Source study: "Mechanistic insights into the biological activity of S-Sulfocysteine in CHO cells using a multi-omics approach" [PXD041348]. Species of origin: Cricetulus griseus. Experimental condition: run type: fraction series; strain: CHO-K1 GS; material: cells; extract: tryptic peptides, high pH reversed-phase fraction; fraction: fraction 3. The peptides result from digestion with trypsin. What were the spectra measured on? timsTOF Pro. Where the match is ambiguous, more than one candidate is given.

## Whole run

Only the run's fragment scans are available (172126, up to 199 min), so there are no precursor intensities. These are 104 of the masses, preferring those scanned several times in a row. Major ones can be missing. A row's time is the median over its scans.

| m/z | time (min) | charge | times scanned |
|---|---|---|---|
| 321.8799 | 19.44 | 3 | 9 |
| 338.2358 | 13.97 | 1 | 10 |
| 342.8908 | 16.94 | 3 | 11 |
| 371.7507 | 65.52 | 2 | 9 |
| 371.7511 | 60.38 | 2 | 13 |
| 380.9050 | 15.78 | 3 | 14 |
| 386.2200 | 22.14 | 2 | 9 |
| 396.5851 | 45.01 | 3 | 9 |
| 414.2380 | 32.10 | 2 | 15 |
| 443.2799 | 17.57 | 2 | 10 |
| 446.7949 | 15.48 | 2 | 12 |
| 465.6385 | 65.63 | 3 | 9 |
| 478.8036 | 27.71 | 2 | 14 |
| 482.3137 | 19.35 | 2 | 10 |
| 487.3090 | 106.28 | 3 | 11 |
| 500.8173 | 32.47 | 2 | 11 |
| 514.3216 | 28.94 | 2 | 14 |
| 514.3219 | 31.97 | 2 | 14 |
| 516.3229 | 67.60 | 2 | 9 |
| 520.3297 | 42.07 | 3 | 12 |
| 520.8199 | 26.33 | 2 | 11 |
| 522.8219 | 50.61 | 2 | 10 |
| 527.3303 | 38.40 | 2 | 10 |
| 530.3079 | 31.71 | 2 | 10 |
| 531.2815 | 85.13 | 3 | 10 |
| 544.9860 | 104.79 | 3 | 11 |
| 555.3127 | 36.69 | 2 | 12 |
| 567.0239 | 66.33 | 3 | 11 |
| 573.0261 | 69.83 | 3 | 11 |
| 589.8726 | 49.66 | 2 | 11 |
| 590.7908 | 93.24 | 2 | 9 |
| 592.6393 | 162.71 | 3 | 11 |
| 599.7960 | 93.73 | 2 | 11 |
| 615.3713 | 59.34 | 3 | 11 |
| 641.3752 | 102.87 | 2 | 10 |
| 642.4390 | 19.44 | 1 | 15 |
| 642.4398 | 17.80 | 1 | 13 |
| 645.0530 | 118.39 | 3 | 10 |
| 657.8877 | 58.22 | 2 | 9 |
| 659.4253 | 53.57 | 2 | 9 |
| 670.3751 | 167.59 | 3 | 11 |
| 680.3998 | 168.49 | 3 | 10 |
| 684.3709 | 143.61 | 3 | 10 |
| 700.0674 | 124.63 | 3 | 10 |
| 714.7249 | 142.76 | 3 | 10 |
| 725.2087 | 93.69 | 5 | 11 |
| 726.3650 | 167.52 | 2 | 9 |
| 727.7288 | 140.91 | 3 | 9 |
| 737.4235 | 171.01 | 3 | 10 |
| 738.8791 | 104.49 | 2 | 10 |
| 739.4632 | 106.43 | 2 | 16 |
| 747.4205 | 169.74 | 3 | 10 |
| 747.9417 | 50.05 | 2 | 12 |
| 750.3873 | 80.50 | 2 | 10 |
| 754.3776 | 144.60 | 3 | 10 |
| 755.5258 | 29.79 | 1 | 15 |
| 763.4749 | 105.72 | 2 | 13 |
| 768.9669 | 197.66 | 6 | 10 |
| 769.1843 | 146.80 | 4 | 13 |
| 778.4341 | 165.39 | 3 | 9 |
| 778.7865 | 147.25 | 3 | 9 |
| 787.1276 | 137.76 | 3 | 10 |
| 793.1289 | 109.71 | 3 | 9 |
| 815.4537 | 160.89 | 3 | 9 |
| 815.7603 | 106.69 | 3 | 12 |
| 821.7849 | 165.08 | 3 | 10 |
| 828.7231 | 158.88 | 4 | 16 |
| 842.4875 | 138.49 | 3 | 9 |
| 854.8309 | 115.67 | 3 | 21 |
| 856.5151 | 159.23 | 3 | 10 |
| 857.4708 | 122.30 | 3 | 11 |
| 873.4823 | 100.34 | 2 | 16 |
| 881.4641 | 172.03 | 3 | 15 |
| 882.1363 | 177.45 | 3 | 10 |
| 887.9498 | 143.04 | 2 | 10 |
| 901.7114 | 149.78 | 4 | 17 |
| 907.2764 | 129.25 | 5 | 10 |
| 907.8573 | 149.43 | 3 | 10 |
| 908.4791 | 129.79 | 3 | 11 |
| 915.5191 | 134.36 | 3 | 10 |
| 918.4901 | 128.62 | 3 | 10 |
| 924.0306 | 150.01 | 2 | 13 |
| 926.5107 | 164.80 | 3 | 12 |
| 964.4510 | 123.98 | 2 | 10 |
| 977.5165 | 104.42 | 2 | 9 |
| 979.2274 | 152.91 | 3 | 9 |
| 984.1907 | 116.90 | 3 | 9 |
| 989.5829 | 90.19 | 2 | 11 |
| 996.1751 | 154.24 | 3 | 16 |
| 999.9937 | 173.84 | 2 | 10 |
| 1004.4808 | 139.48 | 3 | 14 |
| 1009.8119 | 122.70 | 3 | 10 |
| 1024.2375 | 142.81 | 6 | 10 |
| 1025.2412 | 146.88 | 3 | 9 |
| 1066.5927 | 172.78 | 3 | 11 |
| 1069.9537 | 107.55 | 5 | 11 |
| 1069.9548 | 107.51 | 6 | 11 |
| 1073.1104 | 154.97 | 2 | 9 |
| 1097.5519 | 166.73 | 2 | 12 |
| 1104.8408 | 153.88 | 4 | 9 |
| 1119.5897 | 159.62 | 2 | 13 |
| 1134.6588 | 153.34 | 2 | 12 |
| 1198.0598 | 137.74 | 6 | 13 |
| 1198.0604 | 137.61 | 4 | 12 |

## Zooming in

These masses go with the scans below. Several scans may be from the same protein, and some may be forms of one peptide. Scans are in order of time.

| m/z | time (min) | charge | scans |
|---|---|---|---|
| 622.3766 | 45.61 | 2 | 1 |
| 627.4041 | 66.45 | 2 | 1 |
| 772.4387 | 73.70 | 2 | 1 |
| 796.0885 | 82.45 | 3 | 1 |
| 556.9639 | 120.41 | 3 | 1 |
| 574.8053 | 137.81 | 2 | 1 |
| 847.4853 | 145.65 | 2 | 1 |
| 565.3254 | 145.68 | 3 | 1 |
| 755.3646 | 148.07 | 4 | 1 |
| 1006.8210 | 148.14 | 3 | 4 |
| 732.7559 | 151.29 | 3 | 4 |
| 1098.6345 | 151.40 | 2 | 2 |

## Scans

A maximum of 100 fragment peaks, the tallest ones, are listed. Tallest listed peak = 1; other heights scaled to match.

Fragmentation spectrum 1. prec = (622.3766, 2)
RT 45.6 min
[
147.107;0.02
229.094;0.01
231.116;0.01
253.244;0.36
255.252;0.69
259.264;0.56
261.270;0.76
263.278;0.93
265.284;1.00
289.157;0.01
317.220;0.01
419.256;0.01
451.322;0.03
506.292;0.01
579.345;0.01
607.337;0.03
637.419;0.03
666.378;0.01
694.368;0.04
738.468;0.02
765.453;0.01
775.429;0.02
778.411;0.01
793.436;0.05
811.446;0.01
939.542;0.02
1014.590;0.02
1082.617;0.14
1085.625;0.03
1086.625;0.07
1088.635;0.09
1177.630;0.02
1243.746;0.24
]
Assigned peaks: 451.322 = y1 +K[TMTpro], 637.419 = y3 +SV, 738.468 = y4 +T, 419.256 = b2 +[TMTpro]-GG, 506.292 = b3 +S, 607.337 = b4 +T, 694.368 = b5 +S, 793.436 = b6 +V, 775.429 = b6-H2O, 579.345 = a4, 666.378 = a5, 1243.746 = precursor
Peptide call: [TMTpro]-GGSTSVK[TMTpro] (prob. 0.90)
Source protein: Small ribosomal subunit protein eS4 (I79_016857, G3I0H2)

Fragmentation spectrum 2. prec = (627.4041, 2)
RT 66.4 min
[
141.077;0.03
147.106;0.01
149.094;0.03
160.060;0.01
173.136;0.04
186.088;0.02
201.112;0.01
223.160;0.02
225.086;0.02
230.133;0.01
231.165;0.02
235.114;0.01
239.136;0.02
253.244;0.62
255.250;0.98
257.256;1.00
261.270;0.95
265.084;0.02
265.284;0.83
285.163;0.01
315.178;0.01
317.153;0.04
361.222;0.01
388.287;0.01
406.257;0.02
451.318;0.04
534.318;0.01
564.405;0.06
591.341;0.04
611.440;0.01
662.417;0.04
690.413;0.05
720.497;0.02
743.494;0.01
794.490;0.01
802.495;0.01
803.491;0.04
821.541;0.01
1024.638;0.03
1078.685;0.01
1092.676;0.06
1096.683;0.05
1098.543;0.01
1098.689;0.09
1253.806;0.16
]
Assigned peaks: 451.318 = y1 +K[TMTpro], 564.405 = y2 +L, 821.541 = y5 +ASV, 591.341 = b4, 690.413 = b5 +V, 803.491 = b6 +L, 662.417 = a5, 1253.806 = precursor
Peptide call: [TMTpro]-AGASVLK[TMTpro] (prob. 0.60)
Source protein: SH3 domain-binding protein 1 (Sh3bp1, A0A9J7FI54), if the peptide is right

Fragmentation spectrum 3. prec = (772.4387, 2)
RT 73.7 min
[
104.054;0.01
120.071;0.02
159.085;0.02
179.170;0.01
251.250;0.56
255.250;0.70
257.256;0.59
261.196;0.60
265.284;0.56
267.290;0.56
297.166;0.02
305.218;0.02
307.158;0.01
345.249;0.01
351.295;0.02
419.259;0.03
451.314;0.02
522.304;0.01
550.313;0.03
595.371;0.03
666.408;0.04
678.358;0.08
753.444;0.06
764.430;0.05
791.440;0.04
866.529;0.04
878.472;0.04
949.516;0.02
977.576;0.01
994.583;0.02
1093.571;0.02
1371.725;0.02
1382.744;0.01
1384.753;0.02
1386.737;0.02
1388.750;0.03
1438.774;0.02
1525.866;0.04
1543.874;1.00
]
Assigned peaks: 451.314 = y1 +K[TMTpro], 595.371 = y3 +GS, 666.408 = y4 +A, 753.444 = y5 +S, 866.529 = y6 +L, 994.583 = y7 +Q, 419.259 = b1 +[TMTpro]-N, 678.358 = b3 +MQ, 791.440 = b4 +L, 878.472 = b5 +S, 949.516 = b6 +A, 1093.571 = b8 +GS, 977.576 = y7-NH3, 522.304 = a2, 1543.874 = precursor, 104.054 = imm(M)
Peptide call: [TMTpro]-NMQLSAGSK[TMTpro] (prob. 0.90)
Source protein: Pre-mRNA-splicing factor SPF27 (Bcas2, A0A061IM09)

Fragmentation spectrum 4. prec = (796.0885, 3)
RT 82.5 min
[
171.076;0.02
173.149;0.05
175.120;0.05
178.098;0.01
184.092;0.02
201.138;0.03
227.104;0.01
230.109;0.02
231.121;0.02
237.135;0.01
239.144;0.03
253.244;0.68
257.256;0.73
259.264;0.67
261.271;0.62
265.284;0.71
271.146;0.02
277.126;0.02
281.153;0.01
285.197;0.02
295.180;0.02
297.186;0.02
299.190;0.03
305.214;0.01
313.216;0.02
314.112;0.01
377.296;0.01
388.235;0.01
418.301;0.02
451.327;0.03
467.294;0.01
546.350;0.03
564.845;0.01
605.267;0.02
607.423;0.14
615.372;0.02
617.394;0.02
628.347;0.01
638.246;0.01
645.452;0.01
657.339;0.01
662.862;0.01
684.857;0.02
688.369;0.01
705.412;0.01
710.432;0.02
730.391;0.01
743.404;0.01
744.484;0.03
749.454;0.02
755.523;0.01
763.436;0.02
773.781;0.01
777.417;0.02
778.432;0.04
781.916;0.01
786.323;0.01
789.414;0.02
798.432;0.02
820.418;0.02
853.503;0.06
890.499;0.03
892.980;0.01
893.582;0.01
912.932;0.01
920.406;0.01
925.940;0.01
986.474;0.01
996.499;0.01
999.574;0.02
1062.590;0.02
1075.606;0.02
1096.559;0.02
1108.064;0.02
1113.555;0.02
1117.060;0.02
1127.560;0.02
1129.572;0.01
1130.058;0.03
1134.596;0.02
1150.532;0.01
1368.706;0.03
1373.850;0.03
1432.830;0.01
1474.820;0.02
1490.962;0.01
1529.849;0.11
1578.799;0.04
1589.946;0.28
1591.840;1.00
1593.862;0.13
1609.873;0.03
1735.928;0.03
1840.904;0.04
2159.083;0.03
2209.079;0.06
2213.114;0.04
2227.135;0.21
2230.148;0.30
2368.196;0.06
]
Assigned peaks: 175.120 = y1 +R, 607.423 = y2 +K[TMTpro], 853.503 = y4 +MD, 1096.559 = y7 +GAD, 1368.706 = y10 +GQS, 684.857 = y10^2, 1840.904 = y14, 418.301 = b1 +[TMTpro]-L, 546.350 = b2 +Q, 617.394 = b3 +A, 777.417 = b4 +C[Carbamidomethyl], 890.499 = b5 +L, 1075.606 = b7 +QG, 705.412 = y3-NH3, 1591.840 = y12-H2O, 305.214 = intact tag
Peptide call: [TMTpro]-LQAC[Carbamidomethyl]LQGQSGADMDK[TMTpro]R (prob. 0.99)
Source protein: SH3 domain-binding protein 1 (Sh3bp1, A0A9J7FI54)

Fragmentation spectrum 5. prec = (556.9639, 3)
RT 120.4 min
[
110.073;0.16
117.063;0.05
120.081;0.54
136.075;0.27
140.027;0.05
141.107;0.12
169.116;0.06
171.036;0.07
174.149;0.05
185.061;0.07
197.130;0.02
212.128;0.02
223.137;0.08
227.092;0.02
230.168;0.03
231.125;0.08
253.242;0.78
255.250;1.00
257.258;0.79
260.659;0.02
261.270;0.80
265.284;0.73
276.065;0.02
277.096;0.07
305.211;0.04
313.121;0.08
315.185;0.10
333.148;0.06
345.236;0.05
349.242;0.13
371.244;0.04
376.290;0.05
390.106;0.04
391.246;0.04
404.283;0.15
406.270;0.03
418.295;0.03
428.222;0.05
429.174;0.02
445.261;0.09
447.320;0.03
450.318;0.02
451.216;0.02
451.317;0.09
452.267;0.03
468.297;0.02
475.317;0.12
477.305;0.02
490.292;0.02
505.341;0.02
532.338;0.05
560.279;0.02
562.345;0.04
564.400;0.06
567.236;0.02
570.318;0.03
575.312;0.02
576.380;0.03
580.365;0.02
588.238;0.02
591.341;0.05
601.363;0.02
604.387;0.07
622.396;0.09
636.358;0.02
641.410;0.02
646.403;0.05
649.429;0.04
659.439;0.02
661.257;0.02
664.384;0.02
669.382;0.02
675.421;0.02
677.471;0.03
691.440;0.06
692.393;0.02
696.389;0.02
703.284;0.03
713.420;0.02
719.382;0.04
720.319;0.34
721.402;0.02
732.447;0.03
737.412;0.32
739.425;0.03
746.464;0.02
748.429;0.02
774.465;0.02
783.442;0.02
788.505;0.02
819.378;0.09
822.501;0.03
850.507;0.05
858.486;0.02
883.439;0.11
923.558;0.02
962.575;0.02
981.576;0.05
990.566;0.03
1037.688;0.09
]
Assigned peaks: 560.279 = y5, 720.319 = y6 +C[Carbamidomethyl], 819.378 = y7 +V, 404.283 = b1 +[TMTpro]-V, 475.317 = b2 +A, 622.396 = b3 +F, 737.412 = b4 +D, 850.507 = b5 +I, 428.222 = y4-NH3, 703.284 = y6-NH3, 604.387 = b3-H2O, 376.290 = a1, 447.320 = a2, 822.501 = a5, 390.106 = internal C[Carbamidomethyl]DN, 120.081 = imm(F)
Peptide call: [TMTpro]-VAFDIVC[Carbamidomethyl]DNVGR (prob. 0.99)
Source protein: FAS-associated death domain protein (Fadd, G3HQ71)

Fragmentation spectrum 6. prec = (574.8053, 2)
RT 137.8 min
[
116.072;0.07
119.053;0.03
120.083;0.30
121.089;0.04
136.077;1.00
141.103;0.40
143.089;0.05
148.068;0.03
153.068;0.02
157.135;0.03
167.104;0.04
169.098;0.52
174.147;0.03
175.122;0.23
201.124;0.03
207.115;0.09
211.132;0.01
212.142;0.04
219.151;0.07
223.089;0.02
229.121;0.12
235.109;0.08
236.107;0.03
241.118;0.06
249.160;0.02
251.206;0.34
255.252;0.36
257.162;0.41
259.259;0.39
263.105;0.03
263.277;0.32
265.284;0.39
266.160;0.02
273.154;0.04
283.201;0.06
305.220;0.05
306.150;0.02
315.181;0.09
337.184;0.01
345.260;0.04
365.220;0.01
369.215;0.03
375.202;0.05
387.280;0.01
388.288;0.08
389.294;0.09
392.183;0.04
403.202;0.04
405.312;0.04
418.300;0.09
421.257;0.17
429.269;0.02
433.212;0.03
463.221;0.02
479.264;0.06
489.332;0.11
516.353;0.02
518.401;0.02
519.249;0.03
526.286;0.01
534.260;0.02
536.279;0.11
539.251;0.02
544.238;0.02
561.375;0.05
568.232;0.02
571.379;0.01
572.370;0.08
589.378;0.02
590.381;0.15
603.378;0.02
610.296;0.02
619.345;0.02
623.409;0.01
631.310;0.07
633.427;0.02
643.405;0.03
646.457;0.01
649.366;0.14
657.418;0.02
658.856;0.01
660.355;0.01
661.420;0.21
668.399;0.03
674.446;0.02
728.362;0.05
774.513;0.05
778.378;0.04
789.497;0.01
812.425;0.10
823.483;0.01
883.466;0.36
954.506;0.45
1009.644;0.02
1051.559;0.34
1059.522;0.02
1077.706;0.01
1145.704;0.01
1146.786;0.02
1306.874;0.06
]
Assigned peaks: no ion series assigned
Peptide call: not identified

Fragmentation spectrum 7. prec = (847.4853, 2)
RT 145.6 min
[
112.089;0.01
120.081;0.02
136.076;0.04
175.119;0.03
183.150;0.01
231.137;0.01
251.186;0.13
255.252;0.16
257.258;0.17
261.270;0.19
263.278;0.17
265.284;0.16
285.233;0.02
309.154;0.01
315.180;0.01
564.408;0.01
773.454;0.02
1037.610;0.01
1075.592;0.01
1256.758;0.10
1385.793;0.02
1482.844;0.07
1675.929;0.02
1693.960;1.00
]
Assigned peaks: 175.119 = y1 +R, 773.454 = y7, 1075.592 = b8-H2O, 1693.960 = precursor
Peptide call: [TMTpro]-SLTSLDTALAELR (prob. 0.60)
Source protein: SH3 domain-binding protein 1 (Sh3bp1, A0A9J7FI54), if the peptide is right

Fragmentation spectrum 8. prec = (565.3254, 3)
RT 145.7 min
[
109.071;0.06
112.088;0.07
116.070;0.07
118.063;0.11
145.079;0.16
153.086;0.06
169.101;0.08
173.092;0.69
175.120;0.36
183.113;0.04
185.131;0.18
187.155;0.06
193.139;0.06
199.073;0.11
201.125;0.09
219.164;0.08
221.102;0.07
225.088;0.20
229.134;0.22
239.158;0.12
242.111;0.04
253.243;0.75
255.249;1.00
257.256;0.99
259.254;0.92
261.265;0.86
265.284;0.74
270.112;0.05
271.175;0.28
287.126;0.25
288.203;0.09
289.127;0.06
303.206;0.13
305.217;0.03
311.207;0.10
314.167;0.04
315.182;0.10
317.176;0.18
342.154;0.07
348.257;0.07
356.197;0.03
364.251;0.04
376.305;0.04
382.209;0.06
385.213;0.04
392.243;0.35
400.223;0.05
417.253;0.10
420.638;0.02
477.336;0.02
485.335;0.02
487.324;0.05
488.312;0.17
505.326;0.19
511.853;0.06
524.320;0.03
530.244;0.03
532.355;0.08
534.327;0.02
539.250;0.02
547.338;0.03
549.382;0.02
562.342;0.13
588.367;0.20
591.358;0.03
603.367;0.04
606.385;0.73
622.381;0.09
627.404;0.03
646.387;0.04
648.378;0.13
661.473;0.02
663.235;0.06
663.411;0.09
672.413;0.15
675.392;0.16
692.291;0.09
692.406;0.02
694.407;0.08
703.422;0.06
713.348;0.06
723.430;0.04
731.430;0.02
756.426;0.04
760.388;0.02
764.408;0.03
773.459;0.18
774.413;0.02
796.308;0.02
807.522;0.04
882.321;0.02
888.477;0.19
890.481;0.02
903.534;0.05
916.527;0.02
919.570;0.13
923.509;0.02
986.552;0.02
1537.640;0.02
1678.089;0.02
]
Assigned peaks: 175.120 = y1 +R, 288.203 = y2 +L, 417.253 = y3 +E, 672.413 = y6 +ALA, 773.459 = y7 +T, 888.477 = y8 +D, 392.243 = b1 +[TMTpro]-S, 505.326 = b2 +L, 606.385 = b3 +T, 271.175 = y2-NH3, 400.223 = y3-NH3, 756.426 = y7-NH3, 487.324 = b2-H2O, 588.367 = b3-H2O, 675.392 = b4-H2O, 903.534 = b6-H2O, 364.251 = a1, 477.336 = a2, 385.213 = internal ALAE, 112.088 = imm(R-NH3), 305.217 = intact tag
Peptide call: [TMTpro]-SLTSLDTALAELR (prob. 0.99)
Source protein: SH3 domain-binding protein 1 (Sh3bp1, A0A9J7FI54)

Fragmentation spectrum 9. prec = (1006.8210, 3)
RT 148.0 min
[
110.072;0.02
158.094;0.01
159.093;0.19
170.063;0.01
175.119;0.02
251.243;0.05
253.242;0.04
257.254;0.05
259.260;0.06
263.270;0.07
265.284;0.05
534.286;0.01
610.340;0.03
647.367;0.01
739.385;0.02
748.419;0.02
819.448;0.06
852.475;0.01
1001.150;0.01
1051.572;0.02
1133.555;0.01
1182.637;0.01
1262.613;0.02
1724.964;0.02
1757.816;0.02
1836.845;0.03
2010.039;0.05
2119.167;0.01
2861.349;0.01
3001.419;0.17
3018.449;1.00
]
Assigned peaks: 175.119 = y1 +R, 610.340 = y5, 739.385 = y6 +E, 852.475 = y7 +L, 1051.572 = y9 +AQ, 534.286 = b2 +[TMTpro]-ND, 647.367 = b3 +I, 748.419 = b4 +T, 819.448 = b5 +A, 1262.613 = b8 +WQE, 1836.845 = b13, 158.094 = y1-NH3, 1001.150 = precursor-NH3^3, 3018.449 = precursor, 110.072 = imm(H), 159.093 = imm(W)
Peptide call: [TMTpro]-NDITAWQEC[Carbamidomethyl]VNNSMAQLEHQAVR (prob. 0.99)
Source protein: Pre-mRNA-splicing factor SPF27 (Bcas2, A0A061IM09)

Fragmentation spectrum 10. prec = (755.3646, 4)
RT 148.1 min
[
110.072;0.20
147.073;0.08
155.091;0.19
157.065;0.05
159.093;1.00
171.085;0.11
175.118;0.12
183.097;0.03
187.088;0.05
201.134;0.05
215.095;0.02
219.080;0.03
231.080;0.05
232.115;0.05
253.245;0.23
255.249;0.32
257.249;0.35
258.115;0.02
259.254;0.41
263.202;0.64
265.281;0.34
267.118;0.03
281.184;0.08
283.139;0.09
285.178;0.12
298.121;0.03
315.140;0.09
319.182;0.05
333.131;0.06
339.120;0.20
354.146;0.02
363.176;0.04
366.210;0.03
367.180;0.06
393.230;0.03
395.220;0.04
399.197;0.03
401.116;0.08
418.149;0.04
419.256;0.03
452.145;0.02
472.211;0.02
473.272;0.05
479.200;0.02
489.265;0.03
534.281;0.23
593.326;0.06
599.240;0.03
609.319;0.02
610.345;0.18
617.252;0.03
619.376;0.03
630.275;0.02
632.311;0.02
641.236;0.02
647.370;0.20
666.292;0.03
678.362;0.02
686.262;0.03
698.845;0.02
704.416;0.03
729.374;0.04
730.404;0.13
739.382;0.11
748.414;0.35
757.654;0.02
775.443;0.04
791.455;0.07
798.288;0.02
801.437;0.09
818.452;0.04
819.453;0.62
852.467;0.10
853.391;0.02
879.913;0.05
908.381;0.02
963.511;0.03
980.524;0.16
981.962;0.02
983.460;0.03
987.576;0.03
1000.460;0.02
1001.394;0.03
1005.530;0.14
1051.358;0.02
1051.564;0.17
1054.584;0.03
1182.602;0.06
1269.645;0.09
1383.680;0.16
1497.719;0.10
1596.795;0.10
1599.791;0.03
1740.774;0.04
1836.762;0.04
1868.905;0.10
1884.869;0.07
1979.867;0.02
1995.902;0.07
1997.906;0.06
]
Same neutral mass as scan 9, at another charge and at about the same time. Recurring here: scan 9's b3, b4, b5, y1, y5, y6, y7 and y9.
Assigned peaks: 175.118 = y1 +R, 610.345 = y5, 739.382 = y6 +E, 852.467 = y7 +L, 980.524 = y8 +Q, 1051.564 = y9 +A, 1182.602 = y10 +M, 1269.645 = y11 +S, 1383.680 = y12 +N, 1497.719 = y13 +N, 1596.795 = y14 +V, 419.256 = b1 +[TMTpro]-N, 534.281 = b2 +D, 647.370 = b3 +I, 748.414 = b4 +T, 819.453 = b5 +A, 1005.530 = b6 +W, 963.511 = y8-NH3, 1995.902 = y17-H2O, 730.404 = b4-H2O, 801.437 = b5-H2O, 619.376 = a3, 791.455 = a5, 219.080 = internal SM, 110.072 = imm(H), 159.093 = imm(W)
Peptide call: [TMTpro]-NDITAWQEC[Carbamidomethyl]VNNSMAQLEHQAVR (prob. 0.99)
Source protein: Pre-mRNA-splicing factor SPF27 (Bcas2, A0A061IM09)

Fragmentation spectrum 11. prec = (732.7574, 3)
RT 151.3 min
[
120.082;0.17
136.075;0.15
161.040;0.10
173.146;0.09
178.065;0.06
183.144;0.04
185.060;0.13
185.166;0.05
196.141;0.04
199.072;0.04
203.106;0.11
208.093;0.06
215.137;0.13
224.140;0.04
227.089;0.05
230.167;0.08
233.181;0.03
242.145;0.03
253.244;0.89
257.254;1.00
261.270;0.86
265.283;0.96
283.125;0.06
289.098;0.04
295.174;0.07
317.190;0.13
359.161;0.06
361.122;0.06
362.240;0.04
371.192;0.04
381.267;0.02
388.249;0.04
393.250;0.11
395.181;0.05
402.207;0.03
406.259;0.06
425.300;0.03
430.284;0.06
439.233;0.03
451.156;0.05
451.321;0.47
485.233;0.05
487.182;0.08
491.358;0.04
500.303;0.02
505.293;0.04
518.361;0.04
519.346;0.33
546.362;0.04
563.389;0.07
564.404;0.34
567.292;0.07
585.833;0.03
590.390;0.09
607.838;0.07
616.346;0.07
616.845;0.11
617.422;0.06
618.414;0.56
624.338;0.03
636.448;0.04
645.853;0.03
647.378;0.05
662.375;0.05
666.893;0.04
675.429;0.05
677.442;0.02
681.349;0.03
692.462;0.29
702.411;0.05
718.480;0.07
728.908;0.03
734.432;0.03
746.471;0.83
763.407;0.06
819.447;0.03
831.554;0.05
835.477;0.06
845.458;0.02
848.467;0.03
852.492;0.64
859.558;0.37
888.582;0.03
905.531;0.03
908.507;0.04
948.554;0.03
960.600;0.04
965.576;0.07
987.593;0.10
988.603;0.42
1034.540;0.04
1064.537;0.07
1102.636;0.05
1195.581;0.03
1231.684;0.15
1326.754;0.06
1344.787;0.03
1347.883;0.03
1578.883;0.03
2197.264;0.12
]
Assigned peaks: 451.321 = y1 +K[TMTpro], 564.404 = y2 +I, 692.462 = y3 +Q, 852.492 = y4 +C[Carbamidomethyl], 965.576 = y5 +I, 406.259 = b1 +[TMTpro]-T, 519.346 = b2 +I, 618.414 = b3 +V, 746.471 = b4 +Q, 859.558 = b5 +L, 988.603 = b6 +E, 1102.636 = b7 +N, 1231.684 = b8 +E, 675.429 = y3-NH3, 948.554 = y5-NH3, 1326.754 = b9-H2O, 718.480 = a4, 960.600 = a6, 371.192 = internal QLE, 485.233 = internal QLEN
Peptide call: [TMTpro]-TIVQLENEIC[Carbamidomethyl]QIK[TMTpro] (prob. 0.99)
Source protein: Pre-mRNA-splicing factor SPF27 (Bcas2, A0A061IM09)

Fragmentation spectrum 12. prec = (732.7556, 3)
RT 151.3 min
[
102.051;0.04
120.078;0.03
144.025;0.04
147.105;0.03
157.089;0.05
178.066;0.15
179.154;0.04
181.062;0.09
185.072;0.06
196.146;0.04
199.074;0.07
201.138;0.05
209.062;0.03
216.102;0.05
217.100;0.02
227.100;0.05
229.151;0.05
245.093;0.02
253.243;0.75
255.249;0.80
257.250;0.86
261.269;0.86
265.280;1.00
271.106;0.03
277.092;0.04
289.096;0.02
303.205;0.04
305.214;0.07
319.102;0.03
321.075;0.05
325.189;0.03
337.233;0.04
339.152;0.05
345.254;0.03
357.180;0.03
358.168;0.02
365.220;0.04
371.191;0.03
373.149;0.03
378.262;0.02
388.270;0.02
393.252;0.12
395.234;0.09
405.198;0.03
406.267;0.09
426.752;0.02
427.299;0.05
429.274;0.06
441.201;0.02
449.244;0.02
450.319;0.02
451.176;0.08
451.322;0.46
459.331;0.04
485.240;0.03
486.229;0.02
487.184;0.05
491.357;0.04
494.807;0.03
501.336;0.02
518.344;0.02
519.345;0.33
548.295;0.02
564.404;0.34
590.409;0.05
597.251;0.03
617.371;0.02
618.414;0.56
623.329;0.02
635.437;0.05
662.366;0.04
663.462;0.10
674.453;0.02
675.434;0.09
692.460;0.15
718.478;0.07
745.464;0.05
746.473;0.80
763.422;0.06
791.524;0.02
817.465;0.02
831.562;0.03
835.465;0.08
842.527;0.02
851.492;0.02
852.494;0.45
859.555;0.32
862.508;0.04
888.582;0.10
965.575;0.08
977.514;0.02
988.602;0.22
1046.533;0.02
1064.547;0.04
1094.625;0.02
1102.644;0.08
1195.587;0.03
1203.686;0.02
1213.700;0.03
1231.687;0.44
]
Same precursor as scan 11 and at about the same time. Recurring here: that scan's b6, b7, b8, y1, y2, y3, y4 and y5.
Assigned peaks: 451.322 = y1 +K[TMTpro], 564.404 = y2 +I, 692.460 = y3 +Q, 852.494 = y4 +C[Carbamidomethyl], 426.752 = y4^2, 965.575 = y5 +I, 1094.625 = y6 +E, 406.267 = b1 +[TMTpro]-T, 519.345 = b2 +I, 618.414 = b3 +V, 746.473 = b4 +Q, 859.555 = b5 +L, 988.602 = b6 +E, 1102.644 = b7 +N, 1231.687 = b8 +E, 674.453 = y3-H2O, 675.434 = y3-NH3, 835.465 = y4-NH3, 501.336 = b2-H2O, 842.527 = b5-NH3, 378.262 = a1, 491.357 = a2, 590.409 = a3, 718.478 = a4, 831.562 = a5, 1203.686 = a8, 357.180 = internal LEN, 371.191 = internal QLE, 305.214 = intact tag
Peptide call: [TMTpro]-TIVQLENEIC[Carbamidomethyl]QIK[TMTpro] (prob. 0.99)
Source protein: Pre-mRNA-splicing factor SPF27 (Bcas2, A0A061IM09)

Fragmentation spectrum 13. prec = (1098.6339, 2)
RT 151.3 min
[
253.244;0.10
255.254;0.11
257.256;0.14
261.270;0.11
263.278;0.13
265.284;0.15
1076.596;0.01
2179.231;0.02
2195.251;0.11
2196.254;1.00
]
Assigned peaks: 1076.596 = y6-H2O, 2196.254 = precursor
Peptide call: [TMTpro]-TIVQLENEIC[Carbamidomethyl]QIK[TMTpro] (prob. 0.60)
Source protein: Pre-mRNA-splicing factor SPF27 (Bcas2, A0A061IM09), if the peptide is right

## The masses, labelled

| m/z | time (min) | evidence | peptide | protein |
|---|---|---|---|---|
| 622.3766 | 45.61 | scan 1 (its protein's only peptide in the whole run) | [TMTpro]-GGSTSVK[TMTpro] | Small ribosomal subunit protein eS4 (G3I0H2) (rests on one peptide) |
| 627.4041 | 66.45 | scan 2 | [TMTpro]-AGASVLK[TMTpro] (uncertain) | Sh3bp1, if the peptide is right |
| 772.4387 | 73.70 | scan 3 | [TMTpro]-NMQLSAGSK[TMTpro] | Bcas2 |
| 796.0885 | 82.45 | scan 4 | [TMTpro]-LQAC[Carbamidomethyl]LQGQSGADMDK[TMTpro]R | Sh3bp1 |
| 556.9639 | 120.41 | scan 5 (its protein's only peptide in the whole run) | [TMTpro]-VAFDIVC[Carbamidomethyl]DNVGR | Fadd (rests on one peptide) |
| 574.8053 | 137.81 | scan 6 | unknown | - |
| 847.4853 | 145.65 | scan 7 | [TMTpro]-SLTSLDTALAELR (uncertain) | Sh3bp1, if the peptide is right |
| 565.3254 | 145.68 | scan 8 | [TMTpro]-SLTSLDTALAELR | Sh3bp1 |
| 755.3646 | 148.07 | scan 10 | [TMTpro]-NDITAWQEC[Carbamidomethyl]VNNSMAQLEHQAVR | Bcas2 |
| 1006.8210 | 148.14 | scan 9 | [TMTpro]-NDITAWQEC[Carbamidomethyl]VNNSMAQLEHQAVR | Bcas2 |
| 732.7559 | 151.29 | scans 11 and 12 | [TMTpro]-TIVQLENEIC[Carbamidomethyl]QIK[TMTpro] | Bcas2 |
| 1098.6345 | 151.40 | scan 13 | [TMTpro]-TIVQLENEIC[Carbamidomethyl]QIK[TMTpro] (uncertain) | Bcas2, if the peptide is right |

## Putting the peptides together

- Scans 3, 9, 10, 11 and 12: 3 peptides of Pre-mRNA-splicing factor SPF27 (Bcas2, A0A061IM09). These scans cover residues 98-120, 169-177 and 198-210 of its 225 residues. Scan 13 may belong here too.
- Scans 4 and 8: 2 peptides of SH3 domain-binding protein 1 (Sh3bp1, A0A9J7FI54). These scans cover residues 53-68 and 250-262 of its 692 residues. Scans 2 and 7 may belong here too.